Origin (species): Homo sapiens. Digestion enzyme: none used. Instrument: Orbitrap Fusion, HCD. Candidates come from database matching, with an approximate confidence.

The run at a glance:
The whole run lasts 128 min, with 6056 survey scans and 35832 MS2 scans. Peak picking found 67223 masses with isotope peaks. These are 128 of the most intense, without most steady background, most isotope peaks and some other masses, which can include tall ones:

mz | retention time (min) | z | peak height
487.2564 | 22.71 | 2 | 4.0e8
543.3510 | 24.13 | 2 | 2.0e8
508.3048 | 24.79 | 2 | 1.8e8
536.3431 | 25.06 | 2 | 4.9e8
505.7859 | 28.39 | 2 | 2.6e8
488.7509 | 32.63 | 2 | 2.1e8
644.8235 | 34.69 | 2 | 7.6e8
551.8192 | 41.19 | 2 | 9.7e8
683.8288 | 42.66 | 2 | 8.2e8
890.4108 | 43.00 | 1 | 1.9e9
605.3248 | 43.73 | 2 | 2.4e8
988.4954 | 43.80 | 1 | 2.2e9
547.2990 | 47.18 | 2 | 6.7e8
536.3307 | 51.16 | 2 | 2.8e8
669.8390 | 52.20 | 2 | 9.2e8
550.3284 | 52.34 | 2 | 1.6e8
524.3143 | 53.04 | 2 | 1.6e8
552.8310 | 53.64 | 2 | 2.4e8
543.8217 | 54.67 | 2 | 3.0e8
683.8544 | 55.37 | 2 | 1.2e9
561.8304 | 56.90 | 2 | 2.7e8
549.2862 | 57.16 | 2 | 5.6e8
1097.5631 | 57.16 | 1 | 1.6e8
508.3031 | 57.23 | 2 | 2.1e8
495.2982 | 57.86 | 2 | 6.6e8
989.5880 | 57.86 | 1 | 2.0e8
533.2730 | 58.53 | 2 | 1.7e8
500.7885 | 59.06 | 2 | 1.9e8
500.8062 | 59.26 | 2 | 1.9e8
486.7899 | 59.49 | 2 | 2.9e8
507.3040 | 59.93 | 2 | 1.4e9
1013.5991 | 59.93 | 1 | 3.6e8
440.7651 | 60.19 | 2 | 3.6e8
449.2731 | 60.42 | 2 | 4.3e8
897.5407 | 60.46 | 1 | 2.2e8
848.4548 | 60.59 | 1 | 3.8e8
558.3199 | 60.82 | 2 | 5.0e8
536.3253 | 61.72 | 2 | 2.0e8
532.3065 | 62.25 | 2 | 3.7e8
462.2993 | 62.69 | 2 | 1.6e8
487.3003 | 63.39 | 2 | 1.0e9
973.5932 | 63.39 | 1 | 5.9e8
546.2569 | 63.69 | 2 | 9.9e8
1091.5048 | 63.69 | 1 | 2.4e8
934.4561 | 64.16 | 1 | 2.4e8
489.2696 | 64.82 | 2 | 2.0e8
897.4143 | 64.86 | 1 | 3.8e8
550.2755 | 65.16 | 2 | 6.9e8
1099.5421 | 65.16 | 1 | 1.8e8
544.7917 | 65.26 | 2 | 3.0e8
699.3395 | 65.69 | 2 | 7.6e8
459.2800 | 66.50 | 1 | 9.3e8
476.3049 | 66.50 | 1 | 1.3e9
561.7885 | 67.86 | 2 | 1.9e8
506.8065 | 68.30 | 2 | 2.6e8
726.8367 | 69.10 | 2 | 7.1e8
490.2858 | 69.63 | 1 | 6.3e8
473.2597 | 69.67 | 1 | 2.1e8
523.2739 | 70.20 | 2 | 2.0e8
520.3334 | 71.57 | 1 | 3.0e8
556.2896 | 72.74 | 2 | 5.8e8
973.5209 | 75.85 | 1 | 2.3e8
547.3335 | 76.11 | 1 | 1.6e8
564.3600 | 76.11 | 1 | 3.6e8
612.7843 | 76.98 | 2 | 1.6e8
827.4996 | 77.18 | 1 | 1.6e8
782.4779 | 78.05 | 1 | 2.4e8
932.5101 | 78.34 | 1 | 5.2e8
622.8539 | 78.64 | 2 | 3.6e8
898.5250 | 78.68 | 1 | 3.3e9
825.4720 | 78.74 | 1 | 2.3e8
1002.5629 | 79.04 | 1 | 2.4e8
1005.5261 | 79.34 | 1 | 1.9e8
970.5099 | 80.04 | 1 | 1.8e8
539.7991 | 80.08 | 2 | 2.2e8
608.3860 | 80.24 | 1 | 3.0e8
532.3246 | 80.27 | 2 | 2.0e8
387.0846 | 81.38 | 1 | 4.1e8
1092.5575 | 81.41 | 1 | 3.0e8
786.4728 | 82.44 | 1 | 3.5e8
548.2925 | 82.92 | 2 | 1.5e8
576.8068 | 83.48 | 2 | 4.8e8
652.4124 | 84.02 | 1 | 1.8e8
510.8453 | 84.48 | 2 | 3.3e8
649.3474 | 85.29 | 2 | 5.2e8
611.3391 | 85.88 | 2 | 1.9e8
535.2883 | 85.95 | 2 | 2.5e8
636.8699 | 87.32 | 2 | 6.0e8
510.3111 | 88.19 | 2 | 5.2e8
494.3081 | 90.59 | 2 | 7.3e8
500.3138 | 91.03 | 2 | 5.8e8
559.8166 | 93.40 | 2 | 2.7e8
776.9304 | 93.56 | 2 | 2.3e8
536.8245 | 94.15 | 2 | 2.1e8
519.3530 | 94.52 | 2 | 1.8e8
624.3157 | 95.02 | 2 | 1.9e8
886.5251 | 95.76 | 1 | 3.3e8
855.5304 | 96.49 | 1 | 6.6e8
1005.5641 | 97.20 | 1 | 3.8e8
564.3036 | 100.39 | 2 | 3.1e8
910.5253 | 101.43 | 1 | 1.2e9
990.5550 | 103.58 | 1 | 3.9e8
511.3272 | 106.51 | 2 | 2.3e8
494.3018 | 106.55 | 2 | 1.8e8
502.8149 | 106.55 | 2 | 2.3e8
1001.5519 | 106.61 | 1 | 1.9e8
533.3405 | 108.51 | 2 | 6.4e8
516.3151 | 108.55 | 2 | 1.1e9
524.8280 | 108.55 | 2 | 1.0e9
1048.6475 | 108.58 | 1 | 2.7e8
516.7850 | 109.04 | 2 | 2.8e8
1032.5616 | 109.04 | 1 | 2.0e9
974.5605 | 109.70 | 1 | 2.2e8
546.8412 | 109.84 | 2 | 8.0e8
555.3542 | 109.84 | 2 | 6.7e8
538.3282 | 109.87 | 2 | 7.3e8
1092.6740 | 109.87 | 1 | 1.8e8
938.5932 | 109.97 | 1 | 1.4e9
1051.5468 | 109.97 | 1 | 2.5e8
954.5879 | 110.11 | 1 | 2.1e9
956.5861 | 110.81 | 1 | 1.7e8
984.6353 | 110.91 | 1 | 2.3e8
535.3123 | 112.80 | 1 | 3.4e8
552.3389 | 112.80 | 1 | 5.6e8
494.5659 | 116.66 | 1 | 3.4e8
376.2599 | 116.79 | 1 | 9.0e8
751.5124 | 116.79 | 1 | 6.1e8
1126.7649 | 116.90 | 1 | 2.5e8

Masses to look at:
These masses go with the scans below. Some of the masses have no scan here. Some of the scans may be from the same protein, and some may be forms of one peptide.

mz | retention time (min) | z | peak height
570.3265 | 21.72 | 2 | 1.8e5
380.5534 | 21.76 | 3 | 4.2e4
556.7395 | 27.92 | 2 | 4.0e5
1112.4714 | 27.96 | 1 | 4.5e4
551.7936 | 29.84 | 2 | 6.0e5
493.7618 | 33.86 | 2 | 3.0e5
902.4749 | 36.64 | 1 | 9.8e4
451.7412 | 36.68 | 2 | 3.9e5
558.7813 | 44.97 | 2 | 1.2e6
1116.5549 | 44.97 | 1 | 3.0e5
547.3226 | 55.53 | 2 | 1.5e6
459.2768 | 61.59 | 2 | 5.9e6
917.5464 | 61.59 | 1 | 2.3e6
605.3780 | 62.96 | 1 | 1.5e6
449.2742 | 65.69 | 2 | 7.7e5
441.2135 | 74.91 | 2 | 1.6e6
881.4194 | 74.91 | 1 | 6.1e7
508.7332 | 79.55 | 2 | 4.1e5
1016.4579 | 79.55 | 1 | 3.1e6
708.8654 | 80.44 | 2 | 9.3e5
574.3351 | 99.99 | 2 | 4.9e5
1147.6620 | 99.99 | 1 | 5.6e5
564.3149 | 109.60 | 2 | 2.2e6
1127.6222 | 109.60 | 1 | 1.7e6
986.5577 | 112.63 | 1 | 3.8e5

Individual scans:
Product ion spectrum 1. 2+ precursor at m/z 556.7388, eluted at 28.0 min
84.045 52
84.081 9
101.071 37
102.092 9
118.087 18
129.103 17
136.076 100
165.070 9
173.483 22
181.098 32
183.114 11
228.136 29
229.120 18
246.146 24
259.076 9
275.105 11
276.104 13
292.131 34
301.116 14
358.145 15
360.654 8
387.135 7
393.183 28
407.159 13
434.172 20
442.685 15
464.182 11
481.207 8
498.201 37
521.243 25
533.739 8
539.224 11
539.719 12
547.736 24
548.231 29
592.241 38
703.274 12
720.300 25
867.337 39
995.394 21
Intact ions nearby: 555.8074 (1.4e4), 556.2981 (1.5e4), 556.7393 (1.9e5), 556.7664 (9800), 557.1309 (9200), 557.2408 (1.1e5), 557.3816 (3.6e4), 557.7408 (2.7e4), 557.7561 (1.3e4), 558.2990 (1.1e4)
Possible peptides:
- YQDGQQM(+15.99)QV | 0.99
Source protein: Homeobox protein PKNOX1 (PKNOX1, P55347)
Marked peaks:
136.076  immonium Y
84.045  immonium Q-NH3
867.337  b7
592.241  b5
101.071  immonium Q
292.131  b2
548.231  p-NH3 2+
228.136  y2-H2O
393.183  y3
720.300  b6
521.243  y4
547.736  p-H2O 2+
246.146  y2
995.394  b8
118.087  y1
229.120  y2-NH3
301.116  internal-QDG
276.104  internal-QM(+15.99)
407.159  b3
703.274  b6-NH3
275.105  b2-NH3
464.182  b4

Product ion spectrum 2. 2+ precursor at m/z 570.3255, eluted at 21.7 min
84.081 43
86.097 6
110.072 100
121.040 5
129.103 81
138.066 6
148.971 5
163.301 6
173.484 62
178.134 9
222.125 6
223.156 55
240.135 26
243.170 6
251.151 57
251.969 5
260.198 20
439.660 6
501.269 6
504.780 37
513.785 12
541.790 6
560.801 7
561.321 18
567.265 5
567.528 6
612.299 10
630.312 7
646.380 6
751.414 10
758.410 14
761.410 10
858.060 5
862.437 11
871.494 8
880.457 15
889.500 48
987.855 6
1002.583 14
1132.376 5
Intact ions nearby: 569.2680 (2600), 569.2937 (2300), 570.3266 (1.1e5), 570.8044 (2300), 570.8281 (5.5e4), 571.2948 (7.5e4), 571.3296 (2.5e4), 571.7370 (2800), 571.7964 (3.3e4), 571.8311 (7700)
Possible peptides:
- HLKDEKEKL | 0.99
Source protein: Nuclear factor erythroid 2-related factor 2 (NFE2L2, Q16236)
Marked peaks:
110.072  immonium H
251.151  b2
223.156  a2
889.500  y7
84.081  immonium K-NH3
504.780  b8 2+
260.198  y2
561.321  p-H2O 2+
880.457  b7
1002.583  y8
761.410  y6
751.414  b6
871.494  y7-H2O
501.269  internal-KDEK
243.170  y2-NH3
646.380  y5
86.097  immonium L/I

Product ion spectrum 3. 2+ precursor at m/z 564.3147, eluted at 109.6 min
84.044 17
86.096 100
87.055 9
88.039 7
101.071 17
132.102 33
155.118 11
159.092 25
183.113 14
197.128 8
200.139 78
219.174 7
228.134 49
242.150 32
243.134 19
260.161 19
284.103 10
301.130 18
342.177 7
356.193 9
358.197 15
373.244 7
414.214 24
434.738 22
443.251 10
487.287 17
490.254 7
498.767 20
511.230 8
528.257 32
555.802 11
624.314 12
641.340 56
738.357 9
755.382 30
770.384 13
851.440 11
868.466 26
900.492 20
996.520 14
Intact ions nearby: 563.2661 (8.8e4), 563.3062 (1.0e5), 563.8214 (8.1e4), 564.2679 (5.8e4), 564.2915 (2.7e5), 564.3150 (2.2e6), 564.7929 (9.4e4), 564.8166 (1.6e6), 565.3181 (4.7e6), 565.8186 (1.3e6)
Possible peptides:
- NIWNINLQL | 0.99
Source protein: Glutathione S-transferase kappa 1 (GSTK1, Q9Y2Q3)
Marked peaks:
86.096  immonium L/I
200.139  a2
641.340  b5
228.134  b2
132.102  y1
242.150  y2-H2O
528.257  b4
755.382  b6
868.466  b7
159.092  immonium W
414.214  b3
900.492  y7
243.134  y2-NH3
260.161  y2
301.130  internal-WN
84.044  immonium Q-NH3
101.071  immonium Q
487.287  y4
996.520  b8
624.314  b5-NH3
851.440  b7-NH3
555.802  p-NH3 2+
356.193  internal-NLQ
738.357  b6-NH3
87.055  a1
511.230  b4-NH3
373.244  y3
342.177  internal-NIN

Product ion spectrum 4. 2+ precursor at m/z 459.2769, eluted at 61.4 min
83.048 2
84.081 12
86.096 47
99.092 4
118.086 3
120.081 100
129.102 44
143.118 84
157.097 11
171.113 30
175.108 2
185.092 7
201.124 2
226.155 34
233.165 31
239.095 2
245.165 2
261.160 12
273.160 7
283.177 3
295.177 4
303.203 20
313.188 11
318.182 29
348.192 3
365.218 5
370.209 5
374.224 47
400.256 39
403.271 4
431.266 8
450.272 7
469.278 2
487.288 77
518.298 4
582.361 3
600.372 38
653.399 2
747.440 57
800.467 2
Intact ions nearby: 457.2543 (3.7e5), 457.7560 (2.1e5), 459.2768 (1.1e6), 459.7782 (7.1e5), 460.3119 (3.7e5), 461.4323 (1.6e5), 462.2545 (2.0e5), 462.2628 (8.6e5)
Possible peptides:
- GIFISPKGV | 0.99
Source protein: Cystine/glutamate transporter (SLC7A11, Q9UPY5) (or a close relative)
Marked peaks:
120.081  immonium F
143.118  a2
487.288  y5
747.440  y7
86.096  immonium L/I
374.224  y7 2+
400.256  y4
600.372  y6
226.155  internal-PK
233.165  internal-IF-CO
171.113  b2
318.182  b3
303.203  y3
261.160  internal-IF
84.081  immonium K-NH3
313.188  internal-SPK
157.097  y2-H2O
431.266  b4
450.272  p-H2O 2+
185.092  internal-SP
365.218  y7-H2O 2+
370.209  internal-SPKG
518.298  b5
403.271  a4
295.177  internal-SPK-H2O
118.086  y1
348.192  internal-FIS
283.177  internal-PKG
582.361  y6-H2O
800.467  b8
175.108  y2
469.278  y5-H2O
201.124  internal-IS

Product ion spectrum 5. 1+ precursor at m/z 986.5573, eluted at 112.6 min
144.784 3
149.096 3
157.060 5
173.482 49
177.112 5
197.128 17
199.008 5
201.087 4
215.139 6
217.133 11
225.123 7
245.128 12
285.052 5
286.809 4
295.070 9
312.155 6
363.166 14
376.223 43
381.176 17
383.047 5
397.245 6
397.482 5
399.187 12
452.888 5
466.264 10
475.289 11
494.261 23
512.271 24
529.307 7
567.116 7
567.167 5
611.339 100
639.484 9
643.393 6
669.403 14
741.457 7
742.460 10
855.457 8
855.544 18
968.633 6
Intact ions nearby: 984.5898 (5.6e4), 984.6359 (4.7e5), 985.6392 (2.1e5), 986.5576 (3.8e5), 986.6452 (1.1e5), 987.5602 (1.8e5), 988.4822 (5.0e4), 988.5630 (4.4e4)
Possible peptides:
- (-17.03)-QISSIVPFL | 0.99
Source protein: Protein sel-1 homolog 3 (SEL1L3, Q68CR1)
Marked peaks:
611.339  b6
376.223  y3
512.271  b5
494.261  b5-H2O
381.176  b4-H2O
197.128  a2
399.187  b4
245.128  internal-PF
475.289  y4
217.133  internal-PF-CO
855.457  b8
225.123  b2
312.155  b3
397.245  internal-SIVP

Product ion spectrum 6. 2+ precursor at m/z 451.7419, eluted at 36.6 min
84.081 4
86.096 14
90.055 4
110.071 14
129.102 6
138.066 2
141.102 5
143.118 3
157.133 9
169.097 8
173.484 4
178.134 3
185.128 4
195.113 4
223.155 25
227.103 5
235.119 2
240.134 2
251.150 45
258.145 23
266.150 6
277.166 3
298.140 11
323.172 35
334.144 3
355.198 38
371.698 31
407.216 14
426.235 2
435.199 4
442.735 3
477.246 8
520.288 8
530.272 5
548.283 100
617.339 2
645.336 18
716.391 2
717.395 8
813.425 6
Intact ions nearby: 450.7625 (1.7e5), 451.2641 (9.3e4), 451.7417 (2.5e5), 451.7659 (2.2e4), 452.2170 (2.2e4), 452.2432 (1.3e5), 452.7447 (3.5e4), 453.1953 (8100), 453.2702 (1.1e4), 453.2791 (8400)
Possible peptides:
- HLPEAPPAA | 0.85
- KNFSAPPAA | 0.15
The evidence is split between these peptides.
Source protein: V-set and transmembrane domain-containing protein 2-like protein (VSTM2L, Q96N03)
Marked peaks for the leading candidate:
548.283  b5
251.150  b2
355.198  y4
323.172  b6 2+
371.698  b7 2+
223.155  a2
258.145  y3
645.336  b6
86.096  immonium L/I
407.216  b8 2+
110.071  immonium H
298.140  internal-PEA
520.288  a5
169.097  internal-AP
477.246  b4
266.150  internal-APP
813.425  b8
141.102  internal-AP-CO
530.272  b5-H2O
227.103  internal-PE
90.055  y1
195.113  internal-PP
442.735  p-H2O 2+
240.134  y3-H2O
617.339  a6
426.235  y5

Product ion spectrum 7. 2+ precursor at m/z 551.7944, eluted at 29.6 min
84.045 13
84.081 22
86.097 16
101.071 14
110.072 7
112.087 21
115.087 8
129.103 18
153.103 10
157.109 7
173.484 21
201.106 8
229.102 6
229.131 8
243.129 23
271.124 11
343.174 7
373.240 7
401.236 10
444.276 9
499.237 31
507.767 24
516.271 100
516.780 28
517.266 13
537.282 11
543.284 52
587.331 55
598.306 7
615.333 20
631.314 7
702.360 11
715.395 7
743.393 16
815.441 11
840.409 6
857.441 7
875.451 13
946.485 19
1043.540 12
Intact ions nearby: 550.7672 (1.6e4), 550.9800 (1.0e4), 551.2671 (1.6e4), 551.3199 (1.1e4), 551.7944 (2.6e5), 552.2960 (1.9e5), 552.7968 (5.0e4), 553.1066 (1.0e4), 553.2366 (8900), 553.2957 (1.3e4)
Possible peptides:
- RMIDVQNRA | 0.99
Source protein: GDP-L-fucose synthase (GFUS, Q13630)
Marked peaks:
587.331  y5
543.284  p-NH3 2+
499.237  b4-NH3
112.087  immonium R-NH3
615.333  b5
946.485  y8
86.097  immonium L/I
743.393  b6
101.071  immonium Q
84.045  immonium Q-NH3
271.124  b2-NH3
815.441  y7
702.360  y6
401.236  b3
229.131  y2-NH3
598.306  b5-NH3
343.174  y3-NH3
857.441  b7
715.395  a6
373.240  a3
840.409  b7-NH3

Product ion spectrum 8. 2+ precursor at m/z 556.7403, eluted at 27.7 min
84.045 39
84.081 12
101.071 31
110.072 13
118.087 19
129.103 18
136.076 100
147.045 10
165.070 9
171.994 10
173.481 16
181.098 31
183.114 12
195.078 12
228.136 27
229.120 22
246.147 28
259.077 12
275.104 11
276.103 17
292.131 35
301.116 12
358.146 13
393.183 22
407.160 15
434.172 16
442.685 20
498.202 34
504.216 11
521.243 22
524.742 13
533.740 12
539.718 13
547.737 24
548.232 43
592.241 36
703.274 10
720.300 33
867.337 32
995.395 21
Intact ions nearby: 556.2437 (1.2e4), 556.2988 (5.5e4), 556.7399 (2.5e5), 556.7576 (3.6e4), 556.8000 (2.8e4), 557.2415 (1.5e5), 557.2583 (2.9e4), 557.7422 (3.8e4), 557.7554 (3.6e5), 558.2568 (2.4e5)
The same precursor as scan 1 and at about the same time. Recurring here: that scan's b5, b6, b7, b8, y1, y2, y3 and y4.
Possible peptides:
- YQDGQQM(+15.99)QV | 0.99
Source protein: Homeobox protein PKNOX1 (PKNOX1, P55347)
Marked peaks:
136.076  immonium Y
548.232  p-NH3 2+
84.045  immonium Q-NH3
592.241  b5
292.131  b2
720.300  b6
867.337  b7
101.071  immonium Q
246.147  y2
228.136  y2-H2O
547.737  p-H2O 2+
229.120  y2-NH3
521.243  y4
393.183  y3
995.395  b8
118.087  y1
276.103  internal-QM(+15.99)
407.160  b3
524.742  p-CH4SO 2+
301.116  internal-QDG
504.216  y4-NH3
275.104  b2-NH3
703.274  b6-NH3

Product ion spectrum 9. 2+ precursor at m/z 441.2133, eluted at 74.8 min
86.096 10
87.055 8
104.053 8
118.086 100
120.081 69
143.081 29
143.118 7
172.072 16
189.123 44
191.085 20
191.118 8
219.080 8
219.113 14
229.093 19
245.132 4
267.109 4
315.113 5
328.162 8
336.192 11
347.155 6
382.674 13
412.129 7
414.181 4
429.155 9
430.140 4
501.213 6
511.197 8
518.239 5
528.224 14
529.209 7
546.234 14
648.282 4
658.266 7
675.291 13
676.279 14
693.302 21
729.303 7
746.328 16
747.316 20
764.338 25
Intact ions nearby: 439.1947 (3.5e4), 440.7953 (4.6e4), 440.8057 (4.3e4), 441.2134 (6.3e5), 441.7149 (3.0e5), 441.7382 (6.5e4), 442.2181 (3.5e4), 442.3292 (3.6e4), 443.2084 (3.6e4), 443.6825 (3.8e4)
Possible peptides:
- SMNGGVFAV | 0.99
Source protein: Cystine/glutamate transporter (SLC7A11, Q9UPY5)
Marked peaks:
118.086  y1
120.081  immonium F
189.123  y2
764.338  b8
693.302  b7
747.316  b8-NH3
191.085  a2
229.093  internal-NGG
172.072  internal-NG
746.328  b8-H2O
546.234  b6
528.224  b6-H2O
219.113  internal-FA
676.279  b7-NH3
675.291  b7-H2O
336.192  y3
429.155  b5-H2O
219.080  b2
87.055  immonium N
328.162  internal-NGGV
191.118  internal-FA-CO
104.053  immonium M
529.209  b6-NH3
518.239  a6
315.113  b3-H2O
430.140  b5-NH3

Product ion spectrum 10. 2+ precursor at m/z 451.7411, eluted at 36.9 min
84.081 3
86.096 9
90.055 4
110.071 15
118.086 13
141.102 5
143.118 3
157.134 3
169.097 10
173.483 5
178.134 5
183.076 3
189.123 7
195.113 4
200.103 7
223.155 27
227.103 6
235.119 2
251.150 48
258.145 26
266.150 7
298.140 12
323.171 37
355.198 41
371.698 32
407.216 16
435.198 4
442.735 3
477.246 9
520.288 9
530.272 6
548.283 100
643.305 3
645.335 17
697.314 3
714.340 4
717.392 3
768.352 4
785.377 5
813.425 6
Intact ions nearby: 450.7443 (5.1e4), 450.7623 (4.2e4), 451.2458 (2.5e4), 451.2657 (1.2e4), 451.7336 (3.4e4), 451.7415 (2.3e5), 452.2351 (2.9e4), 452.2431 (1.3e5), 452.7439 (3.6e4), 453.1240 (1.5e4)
Same precursor as scan 6 and at about the same time. Shared peaks include scan 6's b6, b6 2+, b7 2+, b8, b8 2+, y1, y3 and y4.
Possible peptides:
- HLPEAPPAA | 0.90
Source protein: V-set and transmembrane domain-containing protein 2-like protein (VSTM2L, Q96N03)
Marked peaks:
548.283  b5
251.150  b2
355.198  y4
323.171  b6 2+
371.698  b7 2+
223.155  a2
258.145  y3
645.335  b6
407.216  b8 2+
110.071  immonium H
298.140  internal-PEA
169.097  internal-AP
520.288  a5
477.246  b4
86.096  immonium L/I
266.150  internal-APP
227.103  internal-PE
530.272  b5-H2O
813.425  b8
141.102  internal-AP-CO
90.055  y1
195.113  internal-PP
442.735  p-H2O 2+

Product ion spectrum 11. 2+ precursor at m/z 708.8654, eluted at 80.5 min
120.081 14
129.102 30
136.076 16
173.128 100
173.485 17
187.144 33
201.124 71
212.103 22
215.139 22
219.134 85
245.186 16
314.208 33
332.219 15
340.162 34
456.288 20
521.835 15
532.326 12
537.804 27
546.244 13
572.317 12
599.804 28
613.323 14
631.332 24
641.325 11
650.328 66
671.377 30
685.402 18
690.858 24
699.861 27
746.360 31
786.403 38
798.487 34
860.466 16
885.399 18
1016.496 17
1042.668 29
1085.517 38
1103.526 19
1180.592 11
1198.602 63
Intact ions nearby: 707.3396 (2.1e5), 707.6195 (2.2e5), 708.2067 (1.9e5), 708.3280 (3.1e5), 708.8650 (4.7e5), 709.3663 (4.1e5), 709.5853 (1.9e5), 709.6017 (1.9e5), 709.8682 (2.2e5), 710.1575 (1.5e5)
Possible peptides:
- SILSTEDPNQLTV | 0.98
Source protein: Nuclear factor erythroid 2-related factor 2 (NFE2L2, Q16236)
Marked peaks:
173.128  a2
219.134  y2
201.124  b2
1198.602  b11
786.403  y7
1085.517  b10
340.162  internal-PNQ
314.208  b3
187.144  internal-LT-CO
746.360  b7
671.377  y6
699.861  p-H2O 2+
631.332  b6
212.103  internal-PN
215.139  internal-LT
1103.526  y10
1016.496  y9
332.219  y3
613.323  b6-H2O
1180.592  b11-H2O

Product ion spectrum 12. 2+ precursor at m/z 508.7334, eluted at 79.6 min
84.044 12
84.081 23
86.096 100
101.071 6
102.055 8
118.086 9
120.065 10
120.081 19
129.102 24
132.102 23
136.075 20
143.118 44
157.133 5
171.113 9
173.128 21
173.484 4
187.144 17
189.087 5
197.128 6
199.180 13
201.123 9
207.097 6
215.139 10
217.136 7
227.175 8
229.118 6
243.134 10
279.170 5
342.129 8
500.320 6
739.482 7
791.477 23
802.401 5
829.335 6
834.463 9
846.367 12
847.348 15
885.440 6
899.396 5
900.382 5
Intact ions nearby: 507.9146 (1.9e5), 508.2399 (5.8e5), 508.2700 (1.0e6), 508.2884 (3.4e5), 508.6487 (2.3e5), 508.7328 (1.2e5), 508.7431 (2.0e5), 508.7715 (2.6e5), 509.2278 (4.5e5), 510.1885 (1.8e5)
Possible peptides:
- SLYSDPFST | 0.90
Source protein: Cystine/glutamate transporter (SLC7A11, Q9UPY5)
Marked peaks:
86.096  immonium L/I
173.128  a2
136.075  immonium Y
120.081  immonium F
120.065  y1
201.123  b2
102.055  y1-H2O
207.097  y2
189.087  y2-H2O

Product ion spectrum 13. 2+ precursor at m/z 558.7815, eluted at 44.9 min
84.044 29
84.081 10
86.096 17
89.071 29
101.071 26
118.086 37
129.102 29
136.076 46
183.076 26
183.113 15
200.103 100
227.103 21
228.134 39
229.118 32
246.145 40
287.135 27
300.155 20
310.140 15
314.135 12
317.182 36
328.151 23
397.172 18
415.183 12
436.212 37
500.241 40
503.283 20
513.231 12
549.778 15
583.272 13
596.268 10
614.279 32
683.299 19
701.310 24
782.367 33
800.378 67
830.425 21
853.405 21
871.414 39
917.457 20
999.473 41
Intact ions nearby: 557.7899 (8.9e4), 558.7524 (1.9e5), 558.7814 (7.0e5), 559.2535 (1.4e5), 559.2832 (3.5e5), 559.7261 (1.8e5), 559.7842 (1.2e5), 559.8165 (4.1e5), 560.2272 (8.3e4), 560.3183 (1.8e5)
Possible peptides:
- AQSPETSVAQV | 0.99
Source protein: Nuclear factor erythroid 2-related factor 2 (NFE2L2, Q16236)
Marked peaks:
200.103  b2
800.378  b8
999.473  b10
246.145  y2
871.414  b9
228.134  y2-H2O
118.086  y1
317.182  y3
782.367  b8-H2O
229.118  y2-NH3
614.279  b6
84.044  immonium E-H2O
287.135  b3
183.076  b2-NH3
101.071  immonium Q
701.310  b7
328.151  internal-PET
853.405  b9-H2O
227.103  internal-PE
830.425  y8
503.283  y5
917.457  y9
300.155  y3-NH3
683.299  b7-H2O
549.778  p-H2O 2+
310.140  internal-PET-H2O
513.231  b5
314.135  internal-SPE
415.183  internal-SPET
596.268  b6-H2O

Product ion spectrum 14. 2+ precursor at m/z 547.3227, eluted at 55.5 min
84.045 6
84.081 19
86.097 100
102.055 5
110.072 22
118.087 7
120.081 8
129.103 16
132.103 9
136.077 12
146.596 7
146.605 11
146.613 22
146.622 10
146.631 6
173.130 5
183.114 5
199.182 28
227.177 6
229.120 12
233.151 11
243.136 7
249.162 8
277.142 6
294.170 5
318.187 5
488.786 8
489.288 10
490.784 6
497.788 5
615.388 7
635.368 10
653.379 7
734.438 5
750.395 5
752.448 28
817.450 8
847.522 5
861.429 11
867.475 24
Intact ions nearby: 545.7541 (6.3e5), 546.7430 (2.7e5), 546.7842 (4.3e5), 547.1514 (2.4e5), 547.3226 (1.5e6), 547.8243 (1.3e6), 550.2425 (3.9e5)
Possible peptides:
- LLDHRVLEV | 0.99
Source protein: Plakophilin-4 (PKP4, Q99569)
Marked peaks:
86.097  immonium L/I
752.448  y6
199.182  a2
867.475  y7
110.072  immonium H
229.120  y2-H2O
489.288  b8 2+ 13C
635.368  b5
488.786  b8 2+
615.388  y5
243.136  internal-LE
118.087  y1
490.784  y8 2+
84.045  immonium E-H2O
227.177  b2
102.055  immonium E
294.170  internal-HR
734.438  b6
847.522  b7
318.187  b5 2+

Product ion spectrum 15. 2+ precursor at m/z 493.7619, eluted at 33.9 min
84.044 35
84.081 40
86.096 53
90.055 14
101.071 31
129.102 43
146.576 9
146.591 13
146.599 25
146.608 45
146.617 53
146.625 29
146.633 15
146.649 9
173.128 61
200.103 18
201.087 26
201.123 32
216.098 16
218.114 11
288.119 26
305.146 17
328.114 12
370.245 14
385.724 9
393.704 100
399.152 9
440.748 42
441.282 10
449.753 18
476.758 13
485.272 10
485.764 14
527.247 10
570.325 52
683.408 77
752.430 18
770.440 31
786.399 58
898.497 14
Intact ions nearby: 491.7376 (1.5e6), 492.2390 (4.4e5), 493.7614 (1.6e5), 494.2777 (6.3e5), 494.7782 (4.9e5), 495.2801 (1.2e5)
Possible peptides:
- TVPDDAKQL | 0.60
Source protein: Enhancer of filamentation 1 (NEDD9, Q14511), if the peptide is right
Marked peaks:
393.704  y7 2+
173.128  a2
786.399  y7
86.096  immonium L/I
84.081  immonium K-NH3
84.044  immonium Q-NH3
201.123  b2
101.071  immonium Q
328.114  internal-PDD
527.247  internal-PDDAK
399.152  internal-PDDA
Probably mixed in: KLQAEISQA, 2+, precursor 494.28. Ions: y1 90.055, y2 218.114, y3 305.146, b3 370.245, b4 441.282, b5 570.325, b6 683.408, b7 770.440, b8 898.497

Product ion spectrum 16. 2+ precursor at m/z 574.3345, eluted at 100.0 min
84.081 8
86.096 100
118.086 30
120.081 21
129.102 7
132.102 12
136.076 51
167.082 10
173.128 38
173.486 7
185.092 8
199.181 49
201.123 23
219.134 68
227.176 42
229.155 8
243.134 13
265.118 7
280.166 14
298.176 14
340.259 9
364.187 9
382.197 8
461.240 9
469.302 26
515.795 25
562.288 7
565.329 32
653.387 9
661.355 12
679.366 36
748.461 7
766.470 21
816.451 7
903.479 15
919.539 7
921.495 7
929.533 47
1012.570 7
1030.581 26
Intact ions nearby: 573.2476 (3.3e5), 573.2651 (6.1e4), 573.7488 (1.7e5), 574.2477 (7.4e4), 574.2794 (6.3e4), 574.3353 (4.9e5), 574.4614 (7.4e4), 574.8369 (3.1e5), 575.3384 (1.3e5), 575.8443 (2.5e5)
Possible peptides:
- LILEPSLYTV | 0.99
Source protein: Coatomer subunit zeta-1 (COPZ1, P61923)
Marked peaks:
86.096  immonium L/I
219.134  y2
136.076  immonium Y
199.181  a2
929.533  b8
227.176  b2
679.366  y6
565.329  p-H2O 2+
118.086  y1
469.302  b4
1030.581  b9
201.123  y2-H2O
766.470  b7
903.479  y8-H2O
280.166  internal-PSL-H2O
298.176  internal-PSL
243.134  internal-LE
661.355  y6-H2O
167.082  internal-PS-H2O
461.240  internal-PSLY
653.387  b6
340.259  b3
364.187  y3-H2O
185.092  internal-PS
382.197  y3
562.288  internal-PSLYT
1012.570  b9-H2O
921.495  y8
748.461  b7-H2O
265.118  internal-YT

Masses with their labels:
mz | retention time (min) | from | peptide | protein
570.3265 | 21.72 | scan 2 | HLKDEKEKL | NFE2L2
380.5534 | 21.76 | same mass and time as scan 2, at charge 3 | HLKDEKEKL | NFE2L2
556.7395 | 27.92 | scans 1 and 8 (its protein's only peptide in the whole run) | YQDGQQM(+15.99)QV | PKNOX1 (rests on one peptide)
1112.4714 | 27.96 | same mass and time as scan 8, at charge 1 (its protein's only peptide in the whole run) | YQDGQQM(+15.99)QV | PKNOX1 (rests on one peptide)
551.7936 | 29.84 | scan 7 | RMIDVQNRA | GFUS
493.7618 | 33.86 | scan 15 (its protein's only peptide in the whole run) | TVPDDAKQL (uncertain) | NEDD9, if the peptide is right (rests on one peptide)
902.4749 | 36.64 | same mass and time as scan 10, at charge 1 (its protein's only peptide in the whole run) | HLPEAPPAA | VSTM2L (rests on one peptide)
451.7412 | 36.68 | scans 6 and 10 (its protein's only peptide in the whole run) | HLPEAPPAA | VSTM2L (rests on one peptide)
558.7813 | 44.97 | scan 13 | AQSPETSVAQV | NFE2L2
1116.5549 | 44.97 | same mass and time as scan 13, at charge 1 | AQSPETSVAQV | NFE2L2
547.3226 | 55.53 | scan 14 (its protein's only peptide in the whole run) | LLDHRVLEV | PKP4 (rests on one peptide)
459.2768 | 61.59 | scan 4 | GIFISPKGV | SLC7A11 (or a close relative)
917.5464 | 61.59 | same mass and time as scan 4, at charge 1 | GIFISPKGV | SLC7A11 (or a close relative)
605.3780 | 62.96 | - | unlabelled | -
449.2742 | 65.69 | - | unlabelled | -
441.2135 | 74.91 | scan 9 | SMNGGVFAV | SLC7A11
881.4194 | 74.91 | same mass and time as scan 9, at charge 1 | SMNGGVFAV | SLC7A11
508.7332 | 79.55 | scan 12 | SLYSDPFST | SLC7A11
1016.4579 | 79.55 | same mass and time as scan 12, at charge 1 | SLYSDPFST | SLC7A11
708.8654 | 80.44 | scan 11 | SILSTEDPNQLTV | NFE2L2
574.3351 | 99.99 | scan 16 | LILEPSLYTV | COPZ1
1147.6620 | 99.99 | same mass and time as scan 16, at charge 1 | LILEPSLYTV | COPZ1
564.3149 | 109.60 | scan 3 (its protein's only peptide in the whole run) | NIWNINLQL | GSTK1 (rests on one peptide)
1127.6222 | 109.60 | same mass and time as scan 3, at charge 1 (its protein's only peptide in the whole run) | NIWNINLQL | GSTK1 (rests on one peptide)
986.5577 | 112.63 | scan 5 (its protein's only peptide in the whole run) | (-17.03)-QISSIVPFL | SEL1L3 (rests on one peptide)

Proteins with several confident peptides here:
- Scans 2, 11 and 13: 3 peptides of Nuclear factor erythroid 2-related factor 2 (NFE2L2, Q16236). These scans cover residues 162-172, 256-268 and 531-539 of its 605 residues.
- Scans 4, 9 and 12: 3 peptides of Cystine/glutamate transporter (SLC7A11, Q9UPY5). These scans cover residues 61-69, 330-338 and 442-450 of its 501 residues. 1 of the peptides could also come from a close relative.